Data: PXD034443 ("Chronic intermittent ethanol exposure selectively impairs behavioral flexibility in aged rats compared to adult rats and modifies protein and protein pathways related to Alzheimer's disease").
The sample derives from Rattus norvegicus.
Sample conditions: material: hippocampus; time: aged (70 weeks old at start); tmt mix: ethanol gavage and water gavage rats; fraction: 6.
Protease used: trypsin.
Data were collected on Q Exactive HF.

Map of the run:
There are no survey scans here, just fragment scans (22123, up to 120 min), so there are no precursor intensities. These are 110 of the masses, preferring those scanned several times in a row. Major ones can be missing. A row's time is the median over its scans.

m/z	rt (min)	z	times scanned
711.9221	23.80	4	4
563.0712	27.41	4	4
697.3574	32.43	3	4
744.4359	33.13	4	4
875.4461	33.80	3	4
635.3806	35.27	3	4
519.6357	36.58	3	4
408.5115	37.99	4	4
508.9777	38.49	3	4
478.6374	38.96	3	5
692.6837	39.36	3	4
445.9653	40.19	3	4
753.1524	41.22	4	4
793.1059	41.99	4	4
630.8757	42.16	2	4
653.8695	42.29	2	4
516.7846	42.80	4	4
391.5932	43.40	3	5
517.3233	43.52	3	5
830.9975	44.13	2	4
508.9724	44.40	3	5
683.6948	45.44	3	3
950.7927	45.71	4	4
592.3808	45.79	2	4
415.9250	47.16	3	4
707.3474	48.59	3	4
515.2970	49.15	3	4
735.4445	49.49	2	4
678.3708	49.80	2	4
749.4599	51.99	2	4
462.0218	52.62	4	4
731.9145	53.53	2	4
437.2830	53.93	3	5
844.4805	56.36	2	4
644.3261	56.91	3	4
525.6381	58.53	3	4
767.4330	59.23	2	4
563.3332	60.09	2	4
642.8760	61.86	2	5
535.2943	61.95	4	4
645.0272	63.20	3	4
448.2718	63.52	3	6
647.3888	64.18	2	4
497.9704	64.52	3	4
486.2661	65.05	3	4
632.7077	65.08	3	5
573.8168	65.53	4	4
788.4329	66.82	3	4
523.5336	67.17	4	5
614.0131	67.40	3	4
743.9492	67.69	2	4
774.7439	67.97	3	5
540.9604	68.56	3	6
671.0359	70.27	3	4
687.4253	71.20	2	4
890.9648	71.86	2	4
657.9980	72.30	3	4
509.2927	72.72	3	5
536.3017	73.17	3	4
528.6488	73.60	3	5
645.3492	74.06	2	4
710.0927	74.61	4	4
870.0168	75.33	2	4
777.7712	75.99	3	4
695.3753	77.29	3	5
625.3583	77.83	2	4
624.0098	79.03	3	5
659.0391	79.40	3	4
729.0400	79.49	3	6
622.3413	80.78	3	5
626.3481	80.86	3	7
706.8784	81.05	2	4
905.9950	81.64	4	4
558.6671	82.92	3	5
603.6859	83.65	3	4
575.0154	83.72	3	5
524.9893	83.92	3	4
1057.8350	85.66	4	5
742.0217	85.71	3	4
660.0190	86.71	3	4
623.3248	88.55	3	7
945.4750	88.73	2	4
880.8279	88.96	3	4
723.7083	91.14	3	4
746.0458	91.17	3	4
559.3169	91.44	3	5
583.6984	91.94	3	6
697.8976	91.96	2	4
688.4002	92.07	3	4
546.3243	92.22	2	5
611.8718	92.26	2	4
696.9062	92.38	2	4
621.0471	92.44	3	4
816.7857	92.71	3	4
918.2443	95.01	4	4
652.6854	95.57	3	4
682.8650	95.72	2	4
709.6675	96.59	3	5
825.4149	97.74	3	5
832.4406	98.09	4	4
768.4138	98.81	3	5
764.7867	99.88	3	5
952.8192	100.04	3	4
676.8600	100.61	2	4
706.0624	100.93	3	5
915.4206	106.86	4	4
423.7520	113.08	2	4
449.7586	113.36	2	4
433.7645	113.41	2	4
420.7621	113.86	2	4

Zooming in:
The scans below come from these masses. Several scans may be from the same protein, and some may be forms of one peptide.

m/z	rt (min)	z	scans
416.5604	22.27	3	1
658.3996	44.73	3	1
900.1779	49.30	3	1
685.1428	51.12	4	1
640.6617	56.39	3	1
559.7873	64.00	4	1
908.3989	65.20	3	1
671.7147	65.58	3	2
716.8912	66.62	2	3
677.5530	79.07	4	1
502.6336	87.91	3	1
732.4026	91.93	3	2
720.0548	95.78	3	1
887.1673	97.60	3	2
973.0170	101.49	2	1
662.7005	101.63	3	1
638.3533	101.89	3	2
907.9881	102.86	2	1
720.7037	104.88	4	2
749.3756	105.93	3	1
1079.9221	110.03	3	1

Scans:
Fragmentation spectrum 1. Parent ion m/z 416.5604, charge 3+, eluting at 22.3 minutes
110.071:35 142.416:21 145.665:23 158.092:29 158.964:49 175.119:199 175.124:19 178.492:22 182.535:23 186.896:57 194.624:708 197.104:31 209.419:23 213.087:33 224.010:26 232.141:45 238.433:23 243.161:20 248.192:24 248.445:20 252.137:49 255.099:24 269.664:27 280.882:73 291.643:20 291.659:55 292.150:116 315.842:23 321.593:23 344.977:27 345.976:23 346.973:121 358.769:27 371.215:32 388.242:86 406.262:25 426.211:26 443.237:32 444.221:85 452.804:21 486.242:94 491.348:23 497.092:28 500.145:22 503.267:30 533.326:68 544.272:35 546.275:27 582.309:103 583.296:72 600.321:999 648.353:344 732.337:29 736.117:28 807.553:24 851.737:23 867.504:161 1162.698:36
ID: [TMTpro]-EVDPDGRR (prob. 99%)
Marked peaks: 600.321 = y5 | 194.624 = y3++ | 648.353 = b3 | 175.119 = y1 | 292.150 = y5-NH3++ | 582.309 = y5-H2O | 486.242 = y4-NH3 | 388.242 = y3 | 583.296 = y5-NH3 | 533.326 = b2 | 291.659 = y5-H2O++ | 252.137 = y4++ | 213.087 = int. DP | 371.215 = y3-NH3 | 503.267 = y4 | 158.092 = y1-NH3 | 426.211 = int. PDGR | 406.262 = a1

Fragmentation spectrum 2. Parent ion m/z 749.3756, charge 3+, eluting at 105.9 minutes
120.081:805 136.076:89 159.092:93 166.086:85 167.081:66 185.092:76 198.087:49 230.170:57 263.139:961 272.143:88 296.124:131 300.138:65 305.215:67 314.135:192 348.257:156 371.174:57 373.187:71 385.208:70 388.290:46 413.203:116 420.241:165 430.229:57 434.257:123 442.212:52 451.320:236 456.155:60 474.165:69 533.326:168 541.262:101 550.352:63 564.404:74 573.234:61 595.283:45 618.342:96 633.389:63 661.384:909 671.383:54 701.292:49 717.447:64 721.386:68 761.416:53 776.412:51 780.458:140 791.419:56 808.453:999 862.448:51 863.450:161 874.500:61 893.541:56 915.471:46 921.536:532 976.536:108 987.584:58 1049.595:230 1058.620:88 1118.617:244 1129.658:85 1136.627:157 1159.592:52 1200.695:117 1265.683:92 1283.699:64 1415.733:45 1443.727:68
ID: [TMTpro]-DLQFLQSFC[Carbamidomethyl]PSEVQPF (prob. 99%)
Marked peaks: 808.453 = b4 | 263.139 = y2 | 661.384 = b3 | 120.081 = imm F | 921.536 = b5 | 1118.617 = b7-H2O | 1049.595 = b6 | 314.135 = int. PSE | 533.326 = b2 | 420.241 = b1 | 1136.627 = b7 | 780.458 = a4 | 296.124 = int. PSE-H2O | 413.203 = int. PSEV | 541.262 = int. PSEVQ | 1265.683 = b8-H2O | 166.086 = y1 | 185.092 = int. PS | 373.187 = y3-H2O | 474.165 = int. C[Carbamidomethyl]PSE | 1443.727 = b9 | 305.215 = cleaved tag | 167.081 = int. PS-H2O | 1283.699 = b8 | 633.389 = a3 | 893.541 = a5 | 791.419 = b4-NH3 | 1415.733 = a9

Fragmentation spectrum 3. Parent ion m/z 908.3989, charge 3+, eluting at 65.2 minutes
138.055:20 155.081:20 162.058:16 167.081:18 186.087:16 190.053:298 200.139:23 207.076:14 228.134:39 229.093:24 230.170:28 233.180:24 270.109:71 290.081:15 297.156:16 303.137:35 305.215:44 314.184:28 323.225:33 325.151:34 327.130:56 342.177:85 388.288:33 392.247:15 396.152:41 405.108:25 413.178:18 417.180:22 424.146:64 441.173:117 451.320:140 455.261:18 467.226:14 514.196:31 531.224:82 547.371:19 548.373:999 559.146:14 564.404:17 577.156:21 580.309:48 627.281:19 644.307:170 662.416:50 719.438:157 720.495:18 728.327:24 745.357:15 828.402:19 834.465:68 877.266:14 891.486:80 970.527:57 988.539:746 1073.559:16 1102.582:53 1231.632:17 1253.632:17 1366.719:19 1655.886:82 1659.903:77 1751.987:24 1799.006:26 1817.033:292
ID: [Acetyl]-M[Oxidation]LNNLTDC[Carbamidomethyl]EDGDGGANPGDGNPK[TMTpro] (prob. 99%)
Marked peaks: 548.373 = y2 | 988.539 = y7 | 190.053 = b1 | 644.307 = b5 | 719.438 = y4 | 451.320 = y1 | 441.173 = int. PGDGN | 342.177 = int. LNN | 531.224 = b4 | 891.486 = y6 | 270.109 = int. PGD | 834.465 = y5 | 970.527 = y7-H2O | 327.130 = int. PGDG | 1102.582 = y8 | 662.416 = y3 | 580.309 = b5-CH4SO | 305.215 = cleaved tag | 228.134 = int. LN | 303.137 = b2 | 514.196 = b4-NH3 | 405.108 = int. DC[Carbamidomethyl]E | 728.327 = b6-NH3 | 229.093 = int. NN | 200.139 = int. LN-CO | 417.180 = b3 | 155.081 = int. PG | 627.281 = b5-NH3 | 455.261 = int. LNNL | 186.087 = int. AN | 162.058 = a1 | 290.081 = int. C[Carbamidomethyl]E | 745.357 = b6 | 467.226 = b4-CH4SO

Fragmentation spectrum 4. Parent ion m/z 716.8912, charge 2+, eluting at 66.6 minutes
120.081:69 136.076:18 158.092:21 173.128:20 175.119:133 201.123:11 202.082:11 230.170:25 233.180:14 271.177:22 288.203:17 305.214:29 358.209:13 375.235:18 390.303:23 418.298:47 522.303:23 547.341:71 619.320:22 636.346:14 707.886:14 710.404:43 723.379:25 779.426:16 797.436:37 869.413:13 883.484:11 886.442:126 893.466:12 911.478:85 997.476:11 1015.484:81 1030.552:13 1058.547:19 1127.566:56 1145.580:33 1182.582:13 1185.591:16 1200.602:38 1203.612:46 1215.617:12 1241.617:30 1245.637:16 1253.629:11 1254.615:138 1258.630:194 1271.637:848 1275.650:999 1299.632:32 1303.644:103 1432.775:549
ID: [TMTpro]-LEYSNFSIR (prob. 99%)
Marked peaks: 1432.775 = precursor | 175.119 = y1 | 886.442 = y7 | 911.478 = b5 | 1015.484 = y8 | 547.341 = b2 | 120.081 = imm F | 1127.566 = b7-H2O | 418.298 = b1 | 710.404 = b3 | 797.436 = b4 | 1145.580 = b7 | 305.214 = cleaved tag | 723.379 = y6 | 390.303 = a1 | 522.303 = y4 | 619.320 = y5-NH3 | 271.177 = y2-NH3 | 158.092 = y1-NH3 | 1058.547 = b6 | 136.076 = imm Y | 375.235 = y3 | 288.203 = y2 | 779.426 = b4-H2O | 707.886 = precursor-H2O++ | 636.346 = y5 | 869.413 = y7-NH3 | 358.209 = y3-NH3 | 1030.552 = a6 | 893.466 = b5-H2O | 997.476 = y8-H2O | 883.484 = a5

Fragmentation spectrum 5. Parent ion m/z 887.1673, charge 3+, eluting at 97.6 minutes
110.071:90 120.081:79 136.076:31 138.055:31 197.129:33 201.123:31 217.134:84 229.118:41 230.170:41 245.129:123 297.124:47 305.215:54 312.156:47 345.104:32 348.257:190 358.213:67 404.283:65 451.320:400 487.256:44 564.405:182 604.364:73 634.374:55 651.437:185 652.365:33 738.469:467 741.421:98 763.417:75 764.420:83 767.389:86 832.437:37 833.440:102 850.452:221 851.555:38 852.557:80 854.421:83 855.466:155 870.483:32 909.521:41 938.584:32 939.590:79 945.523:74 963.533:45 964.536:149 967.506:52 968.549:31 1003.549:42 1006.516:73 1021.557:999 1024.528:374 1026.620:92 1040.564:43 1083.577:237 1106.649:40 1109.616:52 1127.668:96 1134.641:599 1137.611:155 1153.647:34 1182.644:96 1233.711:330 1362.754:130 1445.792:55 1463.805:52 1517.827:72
ID: [TMTpro]-VTEESLGLVETATSSISSLK[TMTpro] (prob. 99%)
Marked peaks: 738.469 = y4 | 451.320 = y1 | 850.452 = b5 | 651.437 = y3 | 564.405 = y2 | 763.417 = b4 | 945.523 = b6-H2O | 404.283 = b1 | 634.374 = b3 | 305.215 = cleaved tag | 963.533 = b6 | 851.555 = y5 | 832.437 = b5-H2O | 938.584 = y6

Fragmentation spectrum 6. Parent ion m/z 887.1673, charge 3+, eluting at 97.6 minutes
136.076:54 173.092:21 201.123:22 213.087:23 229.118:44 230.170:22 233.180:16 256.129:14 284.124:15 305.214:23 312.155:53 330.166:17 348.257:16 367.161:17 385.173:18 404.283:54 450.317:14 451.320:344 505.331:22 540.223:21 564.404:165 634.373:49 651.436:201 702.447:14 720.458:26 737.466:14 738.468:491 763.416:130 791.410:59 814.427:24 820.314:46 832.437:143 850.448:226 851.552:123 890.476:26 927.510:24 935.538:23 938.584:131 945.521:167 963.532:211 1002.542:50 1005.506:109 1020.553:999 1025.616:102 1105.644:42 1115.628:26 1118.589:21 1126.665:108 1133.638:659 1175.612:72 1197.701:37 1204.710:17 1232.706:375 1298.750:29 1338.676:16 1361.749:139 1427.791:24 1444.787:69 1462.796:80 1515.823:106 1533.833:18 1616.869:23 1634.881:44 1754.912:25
Same precursor as scan 5 and at about the same time. The peaks in common include scan 5's b5, b6, y1, y2, y3, y4, y5 and y6.
ID: [TMTpro]-VTEESLGLVETATSSISSLK[TMTpro] (prob. 99%)
Marked peaks: 1020.553 = b7 | 1133.638 = b8 | 738.468 = y4 | 1232.706 = b9 | 451.320 = y1 | 850.448 = b5 | 963.532 = b6 | 651.436 = y3 | 945.521 = b6-H2O | 564.404 = y2 | 832.437 = b5-H2O | 1361.749 = b10 | 938.584 = y6 | 763.416 = b4 | 851.552 = y5 | 1126.665 = y8 | 1515.823 = b12-H2O | 1025.616 = y7 | 1462.796 = b11 | 1444.787 = b11-H2O | 404.283 = b1 | 312.155 = int. ESL-H2O | 1002.542 = b7-H2O | 634.373 = b3 | 1634.881 = b13 | 229.118 = int. VE | 1105.644 = a8 | 1197.701 = y9 | 1298.750 = y10 | 720.458 = y4-H2O | 1115.628 = b8-H2O | 1427.791 = y11 | 1616.869 = b13-H2O | 305.214 = cleaved tag | 935.538 = a6 | 505.331 = b2 | 201.123 = int. SL | 173.092 = int. TA | 1533.833 = b12 | 1204.710 = a9 | 330.166 = int. ESL

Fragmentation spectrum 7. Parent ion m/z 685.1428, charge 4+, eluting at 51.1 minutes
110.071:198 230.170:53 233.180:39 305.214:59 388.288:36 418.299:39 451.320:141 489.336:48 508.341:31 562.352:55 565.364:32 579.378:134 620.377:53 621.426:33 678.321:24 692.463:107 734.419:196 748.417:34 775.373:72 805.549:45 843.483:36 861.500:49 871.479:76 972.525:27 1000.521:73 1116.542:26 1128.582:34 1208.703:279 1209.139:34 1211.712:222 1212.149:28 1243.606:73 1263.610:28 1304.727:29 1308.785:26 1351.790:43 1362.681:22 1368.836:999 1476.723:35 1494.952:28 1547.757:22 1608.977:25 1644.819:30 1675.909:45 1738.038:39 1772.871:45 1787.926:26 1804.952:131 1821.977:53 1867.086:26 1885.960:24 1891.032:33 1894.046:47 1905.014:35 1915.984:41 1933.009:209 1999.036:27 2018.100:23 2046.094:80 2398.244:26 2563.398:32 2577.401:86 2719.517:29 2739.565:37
ID: [TMTpro]-LAMNHEQDK[TMTpro]EQLIQK[TMTpro] (prob. 99%)
Marked peaks: 1933.009 = b11 | 110.071 = imm H | 734.419 = b4 | 451.320 = y1 | 579.378 = y2 | 1804.952 = b10 | 692.463 = y3 | 2046.094 = b12 | 871.479 = b5 | 1000.521 = b6 | 1243.606 = b8 | 305.214 = cleaved tag | 562.352 = y2-NH3 | 620.377 = b3 | 489.336 = b2 | 805.549 = y4 | 1675.909 = b9 | 1915.984 = b11-NH3 | 1738.038 = y9 | 418.299 = b1 | 843.483 = a5 | 1905.014 = a11 | 1128.582 = b7 | 1494.952 = y7 | 972.525 = a6 | 1867.086 = y10 | 1787.926 = b10-NH3 | 2018.100 = a12

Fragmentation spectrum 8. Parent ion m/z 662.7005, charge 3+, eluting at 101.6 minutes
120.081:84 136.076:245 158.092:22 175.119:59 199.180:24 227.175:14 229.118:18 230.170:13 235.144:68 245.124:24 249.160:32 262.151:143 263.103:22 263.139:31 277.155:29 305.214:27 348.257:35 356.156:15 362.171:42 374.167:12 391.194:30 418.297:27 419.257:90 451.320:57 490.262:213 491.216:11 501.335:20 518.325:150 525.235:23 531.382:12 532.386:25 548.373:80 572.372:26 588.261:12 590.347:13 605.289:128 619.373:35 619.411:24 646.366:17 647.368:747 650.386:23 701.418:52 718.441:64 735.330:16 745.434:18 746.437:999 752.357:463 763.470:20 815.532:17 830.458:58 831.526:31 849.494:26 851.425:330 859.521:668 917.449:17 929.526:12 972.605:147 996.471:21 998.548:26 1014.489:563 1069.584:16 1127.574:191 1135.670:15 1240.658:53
ID: [TMTpro]-NVEVLIYVFDVESR (prob. 99%)
Marked peaks: 746.437 = b4 | 647.368 = b3 | 859.521 = b5 | 1014.489 = y8 | 752.357 = y6 | 851.425 = y7 | 136.076 = imm Y | 490.262 = y4 | 1127.574 = y9 | 518.325 = b2 | 972.605 = b6 | 262.151 = y2 | 605.289 = y5 | 419.257 = b1 | 120.081 = imm F | 235.144 = int. YV-CO | 718.441 = a4 | 175.119 = y1 | 1240.658 = y10 | 362.171 = int. VFD | 619.373 = a3 | 249.160 = int. IY-CO | 831.526 = a5 | 263.139 = int. YV | 391.194 = y3 | 277.155 = int. IY | 305.214 = cleaved tag | 199.180 = int. LI-CO | 245.124 = y2-NH3 | 525.235 = int. YVFD | 263.103 = int. FD | 158.092 = y1-NH3 | 996.471 = y8-H2O | 229.118 = int. VE | 735.330 = y6-NH3 | 1135.670 = b7 | 227.175 = int. LI | 588.261 = y5-NH3 | 374.167 = y3-NH3 | 491.216 = int. FDVE

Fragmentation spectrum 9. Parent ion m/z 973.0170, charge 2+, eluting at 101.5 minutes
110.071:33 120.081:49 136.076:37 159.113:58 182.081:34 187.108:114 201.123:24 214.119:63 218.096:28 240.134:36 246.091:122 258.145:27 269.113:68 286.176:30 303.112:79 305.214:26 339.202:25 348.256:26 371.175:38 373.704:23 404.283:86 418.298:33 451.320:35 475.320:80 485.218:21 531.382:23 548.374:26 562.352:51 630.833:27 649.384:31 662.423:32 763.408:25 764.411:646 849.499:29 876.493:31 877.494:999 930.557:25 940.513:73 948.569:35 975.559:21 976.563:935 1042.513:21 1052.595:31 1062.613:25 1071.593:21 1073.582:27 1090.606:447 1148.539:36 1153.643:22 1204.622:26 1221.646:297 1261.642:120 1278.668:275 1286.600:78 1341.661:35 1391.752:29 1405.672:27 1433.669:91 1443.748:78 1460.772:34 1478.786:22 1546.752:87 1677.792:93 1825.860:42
ID: [TMTpro]-VASSDLVNMGISVVSY (prob. 99%)
Marked peaks: 877.494 = b6 | 976.563 = b7 | 764.411 = b5 | 1090.606 = b8 | 1221.646 = b9 | 1278.668 = b10 | 246.091 = int. NM | 1261.642 = b10-NH3 | 187.108 = int. SV | 404.283 = b1 | 475.320 = b2 | 303.112 = int. NMG | 269.113 = y2 | 214.119 = int. VN | 159.113 = int. SV-CO | 562.352 = b3 | 136.076 = imm Y | 240.134 = int. GIS-H2O | 948.569 = a7 | 1460.772 = b12-H2O | 182.081 = y1 | 649.384 = b4 | 286.176 = int. SVV | 1391.752 = b11 | 849.499 = a6 | 218.096 = int. NM-CO | 1073.582 = b8-NH3 | 258.145 = int. GIS | 305.214 = cleaved tag | 1204.622 = b9-NH3 | 1062.613 = a8 | 201.123 = int. IS | 1478.786 = b12

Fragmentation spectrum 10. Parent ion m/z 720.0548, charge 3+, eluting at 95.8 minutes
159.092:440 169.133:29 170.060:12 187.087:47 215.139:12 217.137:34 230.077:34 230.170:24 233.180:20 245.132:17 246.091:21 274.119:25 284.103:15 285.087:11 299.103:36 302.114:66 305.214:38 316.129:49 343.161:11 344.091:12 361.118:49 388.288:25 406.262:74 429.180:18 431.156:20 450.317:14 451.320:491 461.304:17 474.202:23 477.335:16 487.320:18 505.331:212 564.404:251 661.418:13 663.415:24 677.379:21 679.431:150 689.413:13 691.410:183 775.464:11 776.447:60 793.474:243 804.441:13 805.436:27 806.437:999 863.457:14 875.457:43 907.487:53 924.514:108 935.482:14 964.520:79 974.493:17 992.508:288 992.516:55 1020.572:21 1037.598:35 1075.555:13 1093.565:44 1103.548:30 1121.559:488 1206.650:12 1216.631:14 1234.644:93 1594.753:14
ID: [TMTpro]-TVWDWELMNDIK[TMTpro] (prob. 99%)
Marked peaks: 806.437 = b4 | 451.320 = y1 | 1121.559 = b6 | 159.092 = imm W | 564.404 = y2 | 793.474 = y4 | 505.331 = b2 | 691.410 = b3 | 679.431 = y3 | 924.514 = y5 | 1234.644 = b7 | 964.520 = a5 | 406.262 = b1 | 302.114 = int. WD | 776.447 = y4-NH3 | 992.516 = b5 | 907.487 = y5-NH3 | 361.118 = int. MND | 316.129 = int. WE | 1093.565 = a6 | 305.214 = cleaved tag | 1037.598 = y6 | 217.137 = int. LM-CO | 230.077 = int. ND | 1103.548 = b6-H2O | 274.119 = int. WD-CO | 663.415 = a3 | 474.202 = int. LMND | 246.091 = int. MN | 1020.572 = y6-NH3 | 431.156 = int. DWE | 487.320 = b2-H2O | 245.132 = int. LM | 477.335 = a2 | 1216.631 = b7-H2O | 1594.753 = b10 | 661.418 = y3-H2O | 1206.650 = a7 | 343.161 = int. NDI | 775.464 = y4-H2O

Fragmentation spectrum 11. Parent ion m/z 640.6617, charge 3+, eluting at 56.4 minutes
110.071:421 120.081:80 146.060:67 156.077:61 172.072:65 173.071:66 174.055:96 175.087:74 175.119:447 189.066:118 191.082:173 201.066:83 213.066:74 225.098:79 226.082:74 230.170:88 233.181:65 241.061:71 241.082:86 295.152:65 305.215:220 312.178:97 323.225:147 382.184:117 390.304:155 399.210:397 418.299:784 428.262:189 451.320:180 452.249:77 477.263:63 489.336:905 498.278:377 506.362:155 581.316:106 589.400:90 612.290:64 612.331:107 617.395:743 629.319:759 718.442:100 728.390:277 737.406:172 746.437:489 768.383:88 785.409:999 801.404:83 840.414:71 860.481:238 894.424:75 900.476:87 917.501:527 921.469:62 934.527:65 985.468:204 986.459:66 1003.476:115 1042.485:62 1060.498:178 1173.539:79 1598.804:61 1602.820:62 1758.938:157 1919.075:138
ID: [TMTpro]-LAQENGW[Dioxidation]GVMVSHR (prob. 90%)
Marked peaks: 785.409 = y7 | 489.336 = b2 | 418.299 = b1 | 629.319 = y5 | 617.395 = b3 | 917.501 = b6 | 746.437 = b4 | 175.119 = y1 | 110.071 = imm H | 399.210 = y3 | 498.278 = y4 | 728.390 = y6 | 860.481 = b5 | 305.215 = cleaved tag | 985.468 = y8-H2O | 1060.498 = y9 | 390.304 = a1 | 382.184 = y3-NH3 | 1003.476 = y8 | 718.442 = a4 | 312.178 = y2 | 589.400 = a3 | 768.383 = y7-NH3 | 900.476 = b6-NH3 | 225.098 = int. SH | 986.459 = y8-NH3 | 295.152 = y2-NH3 | 172.072 = int. NG | 612.290 = y5-NH3 | 1042.485 = y9-H2O

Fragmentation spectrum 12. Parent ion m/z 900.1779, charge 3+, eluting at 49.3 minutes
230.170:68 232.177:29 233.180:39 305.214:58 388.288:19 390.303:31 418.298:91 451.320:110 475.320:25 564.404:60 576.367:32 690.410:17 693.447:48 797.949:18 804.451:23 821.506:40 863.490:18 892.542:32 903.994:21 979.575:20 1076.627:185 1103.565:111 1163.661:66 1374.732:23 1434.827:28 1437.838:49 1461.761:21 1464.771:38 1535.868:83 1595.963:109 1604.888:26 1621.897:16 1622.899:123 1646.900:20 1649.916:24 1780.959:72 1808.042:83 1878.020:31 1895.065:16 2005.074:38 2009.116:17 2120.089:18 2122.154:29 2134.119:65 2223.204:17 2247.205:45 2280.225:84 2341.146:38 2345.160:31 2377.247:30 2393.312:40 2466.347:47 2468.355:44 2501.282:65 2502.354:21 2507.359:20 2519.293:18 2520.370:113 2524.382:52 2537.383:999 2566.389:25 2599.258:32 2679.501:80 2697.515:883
ID: [TMTpro]-LGTGGGGSPDK[TMTpro]SPSAQELK[TMTpro] (prob. 99%)
Marked peaks: 1076.627 = y7 | 1622.899 = b12 | 1103.565 = b10 | 451.320 = y1 | 1595.963 = y9 | 418.298 = b1 | 1808.042 = y11 | 1535.868 = b11 | 1163.661 = y8 | 564.404 = y2 | 305.214 = cleaved tag | 693.447 = y3 | 821.506 = y4 | 892.542 = y5 | 576.367 = b3 | 390.303 = a1 | 1878.020 = b15 | 1604.888 = b12-H2O | 475.320 = b2 | 804.451 = b7 | 903.994 = b14++ | 979.575 = y6 | 2009.116 = y14 | 690.410 = b5 | 1895.065 = y12

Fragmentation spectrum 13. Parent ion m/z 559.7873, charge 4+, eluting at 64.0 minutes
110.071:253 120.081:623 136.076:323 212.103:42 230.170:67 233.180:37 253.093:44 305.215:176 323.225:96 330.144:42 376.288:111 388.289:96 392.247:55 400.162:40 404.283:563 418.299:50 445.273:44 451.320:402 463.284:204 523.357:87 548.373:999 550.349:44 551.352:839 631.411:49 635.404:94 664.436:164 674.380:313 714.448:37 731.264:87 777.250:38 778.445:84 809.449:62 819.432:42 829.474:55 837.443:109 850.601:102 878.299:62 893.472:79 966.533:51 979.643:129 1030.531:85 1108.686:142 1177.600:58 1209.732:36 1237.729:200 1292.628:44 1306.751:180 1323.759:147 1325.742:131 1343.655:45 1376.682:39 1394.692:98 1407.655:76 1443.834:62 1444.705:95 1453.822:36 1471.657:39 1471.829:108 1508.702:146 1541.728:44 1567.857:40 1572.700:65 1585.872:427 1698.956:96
ID: [TMTpro]-VFITDDFHDM[Oxidation]M[Oxidation]PK[TMTpro] (prob. 99%)
Marked peaks: 548.373 = y2 | 551.352 = b2 | 120.081 = imm F | 404.283 = b1 | 451.320 = y1 | 110.071 = imm H | 305.215 = cleaved tag | 664.436 = b3 | 1508.702 = y10-CH4SO | 376.288 = a1 | 1394.692 = b9 | 523.357 = a2 | 1030.531 = y6-CH4SO | 778.445 = y4-CH4SO | 893.472 = y5-CH4SO | 1407.655 = y9-CH4SO | 1572.700 = y10 | 1177.600 = y7-CH4SO | 631.411 = y3-CH4SO | 253.093 = int. HD | 1541.728 = b10 | 1292.628 = y8-CH4SO | 400.162 = int. DFH | 1471.657 = y9 | 1376.682 = b9-H2O

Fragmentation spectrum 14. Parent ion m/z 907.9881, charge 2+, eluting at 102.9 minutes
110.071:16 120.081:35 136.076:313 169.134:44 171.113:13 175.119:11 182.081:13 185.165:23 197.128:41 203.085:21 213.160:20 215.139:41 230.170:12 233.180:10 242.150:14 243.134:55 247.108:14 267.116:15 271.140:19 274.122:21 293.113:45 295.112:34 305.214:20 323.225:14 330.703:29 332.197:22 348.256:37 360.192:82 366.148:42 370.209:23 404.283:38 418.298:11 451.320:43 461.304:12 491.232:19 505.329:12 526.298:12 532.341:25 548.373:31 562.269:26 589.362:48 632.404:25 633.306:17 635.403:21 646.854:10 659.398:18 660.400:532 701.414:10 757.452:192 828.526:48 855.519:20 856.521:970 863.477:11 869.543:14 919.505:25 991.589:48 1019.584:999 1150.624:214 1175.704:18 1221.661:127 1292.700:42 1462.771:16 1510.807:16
ID: [TMTpro]-VGAGAPVYMAAVLEY (prob. 99%)
Marked peaks: 1019.584 = b8 | 856.521 = b7 | 660.400 = b5 | 136.076 = imm Y | 1150.624 = b9 | 757.452 = b6 | 1221.661 = b10 | 360.192 = int. PVY | 243.134 = int. LE | 991.589 = a8 | 828.526 = a7 | 589.362 = b4 | 293.113 = y2-H2O | 169.134 = int. PV-CO | 1292.700 = b11 | 366.148 = int. YMA | 197.128 = int. PV | 215.139 = int. LE-CO | 404.283 = b1 | 295.112 = int. YM | 562.269 = int. PVYMA | 532.341 = b3 | 632.404 = a5 | 185.165 = int. VL-CO | 203.085 = int. MA | 274.122 = int. MAA | 213.160 = int. VL | 305.214 = cleaved tag | 491.232 = int. PVYM | 633.306 = int. PVYMAA | 267.116 = int. YM-CO | 242.150 = int. AAV | 182.081 = y1 | 171.113 = int. AV | 461.304 = b2

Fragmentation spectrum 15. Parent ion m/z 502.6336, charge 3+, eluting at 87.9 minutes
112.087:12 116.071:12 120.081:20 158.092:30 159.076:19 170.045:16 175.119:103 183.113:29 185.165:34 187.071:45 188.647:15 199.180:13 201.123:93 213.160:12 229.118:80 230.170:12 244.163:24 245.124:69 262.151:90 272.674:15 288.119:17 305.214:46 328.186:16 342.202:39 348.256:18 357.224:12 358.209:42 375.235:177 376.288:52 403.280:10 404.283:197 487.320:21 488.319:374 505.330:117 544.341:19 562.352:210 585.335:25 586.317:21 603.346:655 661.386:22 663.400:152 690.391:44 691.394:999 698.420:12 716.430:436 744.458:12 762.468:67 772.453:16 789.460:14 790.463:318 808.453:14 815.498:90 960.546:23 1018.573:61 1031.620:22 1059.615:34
ID: [TMTpro]-VTGEVLDILSR (prob. 99%)
Marked peaks: 691.394 = b4 | 603.346 = y5 | 716.430 = y6 | 488.319 = y4 | 790.463 = b5 | 562.352 = b3 | 404.283 = b1 | 375.235 = y3 | 663.400 = a4 | 505.330 = b2 | 175.119 = y1 | 201.123 = int. LS | 262.151 = y2 | 815.498 = y7 | 229.118 = int. EV | 245.124 = y2-NH3 | 762.468 = a5 | 1018.573 = b7 | 376.288 = a1 | 305.214 = cleaved tag | 187.071 = int. GE | 358.209 = y3-NH3 | 342.202 = int. EVL | 185.165 = int. VL-CO | 158.092 = y1-NH3 | 183.113 = int. LS-H2O | 585.335 = y5-H2O | 487.320 = b2-H2O | 586.317 = y5-NH3 | 159.076 = int. TG | 544.341 = b3-H2O | 288.119 = int. TGE | 772.453 = b5-H2O | 328.186 = int. VLD | 112.087 = imm R-NH3 | 698.420 = y6-H2O | 357.224 = y3-H2O | 213.160 = int. VL

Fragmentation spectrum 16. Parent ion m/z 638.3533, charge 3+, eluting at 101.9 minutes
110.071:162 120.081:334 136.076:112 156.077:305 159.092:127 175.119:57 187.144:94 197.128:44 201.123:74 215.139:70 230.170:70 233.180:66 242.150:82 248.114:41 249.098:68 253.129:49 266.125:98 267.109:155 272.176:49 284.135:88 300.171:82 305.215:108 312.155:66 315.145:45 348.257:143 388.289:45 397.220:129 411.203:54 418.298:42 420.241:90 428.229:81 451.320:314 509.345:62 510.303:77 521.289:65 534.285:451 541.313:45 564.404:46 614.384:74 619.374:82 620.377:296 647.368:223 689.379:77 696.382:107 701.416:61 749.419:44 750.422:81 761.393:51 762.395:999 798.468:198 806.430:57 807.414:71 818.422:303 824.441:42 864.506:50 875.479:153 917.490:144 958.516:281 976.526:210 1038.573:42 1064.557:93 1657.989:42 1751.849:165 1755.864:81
ID: [TMTpro]-DNIDITLQWLIQH (prob. 99%)
Marked peaks: 762.395 = b4 | 534.285 = b2 | 156.077 = y1 | 958.516 = b6-H2O | 647.368 = b3 | 976.526 = b6 | 110.071 = imm H | 267.109 = y2-NH3 | 875.479 = b5 | 397.220 = y3 | 159.092 = imm W | 305.215 = cleaved tag | 696.382 = y5 | 266.125 = y2-H2O | 187.144 = int. IT-CO | 420.241 = b1 | 284.135 = y2 | 242.150 = int. LQ | 300.171 = int. WL | 619.374 = a3 | 428.229 = int. LQW | 510.303 = y4 | 807.414 = y6-NH3 | 215.139 = int. IT | 272.176 = int. WL-CO | 541.313 = int. LQWL | 315.145 = int. QW | 197.128 = int. IT-H2O | 1038.573 = y8 | 824.441 = y6

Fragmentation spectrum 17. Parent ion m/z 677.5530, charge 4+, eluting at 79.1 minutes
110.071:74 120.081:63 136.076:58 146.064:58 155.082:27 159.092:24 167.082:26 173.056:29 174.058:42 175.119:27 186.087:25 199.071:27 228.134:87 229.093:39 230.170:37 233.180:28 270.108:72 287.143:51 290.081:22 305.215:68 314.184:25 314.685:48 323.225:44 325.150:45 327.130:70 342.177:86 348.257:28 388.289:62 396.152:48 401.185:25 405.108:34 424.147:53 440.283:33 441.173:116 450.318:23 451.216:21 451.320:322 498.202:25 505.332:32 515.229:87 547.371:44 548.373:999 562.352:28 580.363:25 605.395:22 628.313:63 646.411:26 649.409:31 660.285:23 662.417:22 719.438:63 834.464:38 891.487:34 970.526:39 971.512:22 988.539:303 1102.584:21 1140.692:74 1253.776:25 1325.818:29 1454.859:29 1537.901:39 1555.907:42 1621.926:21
Against scan 3, this peptide measures about 15.99 Da lighter. Recurring here: that scan's y1, y2, y3, y4, y5, y6, y7 and y8. Shifted by that mass: scan 3's b1 to 174.058, b2 to 287.143, b3 to 401.185, b4 to 515.229, b5 to 628.313.
ID: [Acetyl]-MLNNLTDC[Carbamidomethyl]EDGDGGANPGDGNPK[TMTpro] (prob. 99%)
Marked peaks: 548.373 = y2 | 451.320 = y1 | 988.539 = y7 | 441.173 = int. PGDGN | 228.134 = int. LN | 515.229 = b4 | 342.177 = int. LNN | 270.108 = int. PGD | 327.130 = int. PGDG | 305.215 = cleaved tag | 628.313 = b5 | 719.438 = y4 | 146.064 = a1 | 287.143 = b2 | 174.058 = b1 | 229.093 = int. NN | 970.526 = y7-H2O | 834.464 = y5 | 891.487 = y6 | 405.108 = int. DC[Carbamidomethyl]E | 173.056 = int. DG | 155.082 = int. PG | 186.087 = int. AN | 401.185 = b3 | 498.202 = b4-NH3 | 971.512 = y7-NH3 | 290.081 = int. C[Carbamidomethyl]E | 662.417 = y3 | 1102.584 = y8

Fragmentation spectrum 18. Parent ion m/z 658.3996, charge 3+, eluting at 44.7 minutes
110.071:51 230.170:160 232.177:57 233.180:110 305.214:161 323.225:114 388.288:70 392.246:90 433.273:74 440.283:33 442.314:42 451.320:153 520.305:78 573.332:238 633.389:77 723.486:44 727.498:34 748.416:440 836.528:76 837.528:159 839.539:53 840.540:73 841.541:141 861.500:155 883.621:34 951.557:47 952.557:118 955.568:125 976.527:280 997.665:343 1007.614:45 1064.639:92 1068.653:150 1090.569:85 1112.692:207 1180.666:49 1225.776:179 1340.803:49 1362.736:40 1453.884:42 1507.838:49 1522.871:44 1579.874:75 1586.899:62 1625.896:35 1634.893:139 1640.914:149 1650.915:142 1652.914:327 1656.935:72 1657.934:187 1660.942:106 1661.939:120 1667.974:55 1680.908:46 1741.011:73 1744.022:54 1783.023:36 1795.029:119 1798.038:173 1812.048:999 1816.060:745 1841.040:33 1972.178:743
ID: [TMTpro]-SQLDIN[Deamidated]NK[TMTpro]K[TMTpro] (prob. 99%)
Marked peaks: 748.416 = b4 | 997.665 = y3 | 976.527 = b6 | 1112.692 = y4 | 1225.776 = y5 | 305.214 = cleaved tag | 861.500 = b5 | 451.320 = y1 | 392.246 = b1 | 1090.569 = b7 | 520.305 = b2 | 633.389 = b3 | 1340.803 = y6 | 1522.871 = b8 | 1453.884 = y7 | 442.314 = y2++ | 883.621 = y2

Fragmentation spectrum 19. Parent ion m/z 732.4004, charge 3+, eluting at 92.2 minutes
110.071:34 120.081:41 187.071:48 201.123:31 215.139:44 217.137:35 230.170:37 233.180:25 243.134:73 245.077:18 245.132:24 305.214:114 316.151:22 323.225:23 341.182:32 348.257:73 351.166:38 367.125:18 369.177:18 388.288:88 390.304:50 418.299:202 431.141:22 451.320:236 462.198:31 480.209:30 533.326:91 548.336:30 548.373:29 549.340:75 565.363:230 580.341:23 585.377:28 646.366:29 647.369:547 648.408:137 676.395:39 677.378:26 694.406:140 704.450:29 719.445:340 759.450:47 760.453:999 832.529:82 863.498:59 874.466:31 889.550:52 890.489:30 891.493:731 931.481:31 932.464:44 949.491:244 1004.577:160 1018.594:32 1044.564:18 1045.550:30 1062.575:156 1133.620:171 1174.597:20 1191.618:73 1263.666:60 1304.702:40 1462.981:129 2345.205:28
ID: [TMTpro]-LDNLMLELDGT[Dehydrated]ENK[TMTpro] (prob. 45%); [TMTpro]-LDNLMLELD[Dehydrated]GTENK[TMTpro] (prob. 40%)
The fragments leave the site open.
Marked peaks for the leading candidate: 760.453 = b4 | 891.493 = b5 | 647.369 = b3 | 949.491 = y6 | 451.320 = y1 | 565.363 = y2 | 418.299 = b1 | 1133.620 = b7 | 1004.577 = b6 | 1062.575 = y7 | 694.406 = y3 | 305.214 = cleaved tag | 533.326 = b2 | 1191.618 = y8 | 243.134 = int. LE | 863.498 = a5 | 390.304 = a1 | 932.464 = y6-NH3 | 215.139 = int. LE-CO | 1304.702 = y9 | 676.395 = y3-H2O | 217.137 = int. LM-CO | 931.481 = y6-H2O | 874.466 = b5-NH3 | 548.336 = y2-NH3 | 1045.550 = y7-NH3 | 677.378 = y3-NH3 | 245.132 = int. LM | 1174.597 = y8-NH3 | 369.177 = int. LDGT[Dehydrated] | 1044.564 = y7-H2O

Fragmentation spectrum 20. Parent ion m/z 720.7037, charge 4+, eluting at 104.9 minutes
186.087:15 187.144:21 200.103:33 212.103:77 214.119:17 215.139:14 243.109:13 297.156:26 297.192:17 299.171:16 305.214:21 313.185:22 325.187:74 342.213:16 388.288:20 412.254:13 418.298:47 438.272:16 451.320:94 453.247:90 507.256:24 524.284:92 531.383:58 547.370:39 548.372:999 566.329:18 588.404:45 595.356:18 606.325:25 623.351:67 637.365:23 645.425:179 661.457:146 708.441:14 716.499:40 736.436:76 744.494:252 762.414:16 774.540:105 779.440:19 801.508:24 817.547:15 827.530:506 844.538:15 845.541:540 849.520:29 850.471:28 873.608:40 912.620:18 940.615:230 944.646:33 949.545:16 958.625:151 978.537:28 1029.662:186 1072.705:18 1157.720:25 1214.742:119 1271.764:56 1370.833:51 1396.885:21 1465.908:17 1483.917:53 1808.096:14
ID: [TMTpro]-LLGGVTIAQGGVLPNIQAVLLPK[TMTpro] (prob. 99%)
Marked peaks: 548.372 = y2 | 845.541 = b6 | 827.530 = b6-H2O | 744.494 = b5 | 940.615 = b7-H2O | 1029.662 = b8 | 645.425 = b4 | 958.625 = b7 | 661.457 = y3 | 1214.742 = b10 | 774.540 = y4 | 451.320 = y1 | 524.284 = int. PNIQA | 453.247 = int. PNIQ | 212.103 = int. PN | 325.187 = int. LPN | 623.351 = int. PNIQAV | 531.383 = b2 | 1271.764 = b11 | 1483.917 = b13 | 1370.833 = b12 | 418.298 = b1 | 588.404 = b3 | 873.608 = y5 | 716.499 = a5 | 944.646 = y6 | 200.103 = int. AQ | 1157.720 = b9 | 313.185 = int. IAQ | 305.214 = cleaved tag | 187.144 = int. TI-CO | 1396.885 = y10 | 1072.705 = y7 | 214.119 = int. GGV | 1465.908 = b13-H2O | 299.171 = int. QAV | 438.272 = int. LPNI | 817.547 = a6 | 186.087 = int. QG | 215.139 = int. TI | 1808.096 = b16 | 412.254 = int. IQAV | 243.109 = int. QGG

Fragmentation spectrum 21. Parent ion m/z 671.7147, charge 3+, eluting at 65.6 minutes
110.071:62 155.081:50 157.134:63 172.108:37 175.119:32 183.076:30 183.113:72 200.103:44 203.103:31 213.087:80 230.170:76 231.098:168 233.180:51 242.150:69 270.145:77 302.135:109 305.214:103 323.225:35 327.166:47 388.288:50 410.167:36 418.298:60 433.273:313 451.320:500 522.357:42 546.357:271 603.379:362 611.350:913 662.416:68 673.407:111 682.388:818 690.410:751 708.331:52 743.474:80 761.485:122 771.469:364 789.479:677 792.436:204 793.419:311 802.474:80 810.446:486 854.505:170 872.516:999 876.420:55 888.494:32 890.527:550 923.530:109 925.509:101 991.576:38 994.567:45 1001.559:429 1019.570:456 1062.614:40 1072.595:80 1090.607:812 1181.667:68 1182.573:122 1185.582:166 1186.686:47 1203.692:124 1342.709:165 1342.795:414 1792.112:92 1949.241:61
ID: [TMTpro]-QIGSVTEAIQAC[Carbamidomethyl]K[TMTpro] (prob. 99%)
Marked peaks: 872.516 = b6-H2O | 611.350 = y2 | 682.388 = y3 | 1090.607 = b8 | 690.410 = b4 | 789.479 = b5 | 890.527 = b6 | 451.320 = y1 | 810.446 = y4 | 1019.570 = b7 | 1001.559 = b7-H2O | 771.469 = b5-H2O | 603.379 = b3 | 433.273 = b1 | 793.419 = y4-NH3 | 546.357 = b2 | 792.436 = y4-H2O | 231.098 = int. TE | 1203.692 = b9 | 761.485 = a5 | 302.135 = int. TEA | 923.530 = y5 | 305.214 = cleaved tag | 213.087 = int. TE-H2O | 1072.595 = b8-H2O | 242.150 = int. IQ | 662.416 = a4 | 994.567 = y6 | 200.103 = int. QA | 1062.614 = a8 | 991.576 = a7 | 172.108 = int. QA-CO | 203.103 = int. TE-CO

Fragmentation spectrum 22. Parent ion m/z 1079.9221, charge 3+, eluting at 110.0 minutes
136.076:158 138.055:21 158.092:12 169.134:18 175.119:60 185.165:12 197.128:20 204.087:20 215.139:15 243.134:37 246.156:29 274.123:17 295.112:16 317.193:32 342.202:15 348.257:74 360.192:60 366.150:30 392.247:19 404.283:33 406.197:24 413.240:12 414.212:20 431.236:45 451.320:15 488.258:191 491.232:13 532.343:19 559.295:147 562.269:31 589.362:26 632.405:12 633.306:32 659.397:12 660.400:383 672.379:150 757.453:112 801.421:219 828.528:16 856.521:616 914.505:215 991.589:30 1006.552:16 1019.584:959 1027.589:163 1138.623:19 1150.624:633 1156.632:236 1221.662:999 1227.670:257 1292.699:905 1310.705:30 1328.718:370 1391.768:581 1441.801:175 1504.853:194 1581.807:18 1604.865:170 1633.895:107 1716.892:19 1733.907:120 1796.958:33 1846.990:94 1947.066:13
Relative to scan 14, the neutral mass is about 1422.78 Da heavier. The peaks in common include that scan's b4, b5, b6, b7, b8, b9, b10 and b11. Moved by the same mass: that scan's y1 to 1604.865 (y15 here).
ID: [TMTpro]-VGAGAPVYMAAVLEYLTAEILELAGNAAR (prob. 99%)
Marked peaks: 1221.662 = b10 | 1019.584 = b8 | 1292.699 = b11 | 1150.624 = b9 | 856.521 = b7 | 1391.768 = b12 | 660.400 = b5 | 1328.718 = y13 | 1227.670 = y12 | 1156.632 = y11 | 801.421 = y8 | 914.505 = y9 | 1504.853 = b13 | 488.258 = y5 | 1441.801 = y14 | 1604.865 = y15 | 1027.589 = y10 | 136.076 = imm Y | 672.379 = y7 | 559.295 = y6 | 1733.907 = y16 | 757.453 = b6 | 1633.895 = b14 | 1846.990 = y17 | 175.119 = y1 | 360.192 = int. PVY | 431.236 = y4 | 243.134 = int. LE | 404.283 = b1 | 1796.958 = b15 | 317.193 = y3 | 633.306 = int. PVYMAA | 562.269 = int. PVYMA | 366.150 = int. YMA | 1310.705 = y13-H2O | 991.589 = a8 | 246.156 = y2 | 589.362 = b4 | 406.197 = int. LEY | 414.212 = y4-NH3 | 197.128 = int. PV | 532.343 = b3 | 1138.623 = y11-H2O | 1716.892 = y16-NH3 | 169.134 = int. PV-CO | 274.123 = int. MAA | 828.528 = a7 | 295.112 = int. YM | 215.139 = int. LT | 342.202 = int. VLE | 491.232 = int. PVYM | 413.240 = int. AVLE | 158.092 = y1-NH3 | 632.405 = a5

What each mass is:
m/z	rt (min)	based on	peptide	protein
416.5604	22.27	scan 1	[TMTpro]-EVDPDGRR	Dnm1l
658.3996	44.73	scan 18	[TMTpro]-SQLDIN[Deamidated]NK[TMTpro]K[TMTpro]	Dnm1l
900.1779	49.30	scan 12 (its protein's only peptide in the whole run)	[TMTpro]-LGTGGGGSPDK[TMTpro]SPSAQELK[TMTpro]	Stub1 (rests on one peptide)
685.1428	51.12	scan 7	[TMTpro]-LAMNHEQDK[TMTpro]EQLIQK[TMTpro]	Rb1cc1
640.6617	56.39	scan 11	[TMTpro]-LAQENGW[Dioxidation]GVMVSHR	Eno2
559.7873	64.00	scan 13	[TMTpro]-VFITDDFHDM[Oxidation]M[Oxidation]PK[TMTpro]	Hsp90b1
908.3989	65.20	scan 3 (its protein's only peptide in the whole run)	[Acetyl]-M[Oxidation]LNNLTDC[Carbamidomethyl]EDGDGGANPGDGNPK[TMTpro]	Slc12a5 (or a close relative) (rests on one peptide)
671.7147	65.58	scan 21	[TMTpro]-QIGSVTEAIQAC[Carbamidomethyl]K[TMTpro]	Eno2
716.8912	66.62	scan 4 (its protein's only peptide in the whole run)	[TMTpro]-LEYSNFSIR	Acyp2 (rests on one peptide)
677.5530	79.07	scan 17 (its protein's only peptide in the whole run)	[Acetyl]-MLNNLTDC[Carbamidomethyl]EDGDGGANPGDGNPK[TMTpro]	Slc12a5 (or a close relative) (rests on one peptide)
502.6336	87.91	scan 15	[TMTpro]-VTGEVLDILSR	Flot1
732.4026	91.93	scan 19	[TMTpro]-LDNLMLELDGT[Dehydrated]ENK[TMTpro] (site uncertain)	Eno2
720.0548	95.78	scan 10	[TMTpro]-TVWDWELMNDIK[TMTpro]	Hsp90b1
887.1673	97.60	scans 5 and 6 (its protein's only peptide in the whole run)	[TMTpro]-VTEESLGLVETATSSISSLK[TMTpro]	Kank4 (rests on one peptide)
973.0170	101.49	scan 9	[TMTpro]-VASSDLVNMGISVVSY	Flot1
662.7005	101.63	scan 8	[TMTpro]-NVEVLIYVFDVESR	Rraga (or a close relative)
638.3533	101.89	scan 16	[TMTpro]-DNIDITLQWLIQH	Arl8b
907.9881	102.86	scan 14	[TMTpro]-VGAGAPVYMAAVLEY	H2ac18
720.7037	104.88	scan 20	[TMTpro]-LLGGVTIAQGGVLPNIQAVLLPK[TMTpro]	a variant or close relative of H2ac18
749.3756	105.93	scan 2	[TMTpro]-DLQFLQSFC[Carbamidomethyl]PSEVQPF	Rb1cc1
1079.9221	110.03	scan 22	[TMTpro]-VGAGAPVYMAAVLEYLTAEILELAGNAAR	H2ac18

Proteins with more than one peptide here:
- Scans 1 and 18: 2 peptides of Dynamin-1-like protein (Dnm1l, O35303). These scans cover residues 215-222 and 261-269 of its 755 residues.
- Scans 2 and 7: 2 peptides of RB1-inducible coiled-coil protein 1 (Rb1cc1, D3ZHK4). These scans cover residues 580-595 and 1215-1229 of its 1588 residues.
- Scans 9 and 15: 2 peptides of Flotillin-1 (Flot1, Q9Z1E1). These scans cover residues 134-149 and 393-403 of its 428 residues.
- Scans 10 and 13: 2 peptides of Endoplasmin (Hsp90b1, Q66HD0). These scans cover residues 329-340 and 416-428 of its 804 residues.
- Scans 11, 19 and 21: 3 peptides of Gamma-enolase (Eno2, P07323). These scans cover residues 90-103 and 346-372 of its 434 residues.
- Scans 14, 20 and 22: 3 peptides of Histone H2A type 2-A (H2ac18, P0CC09) or of its close relatives.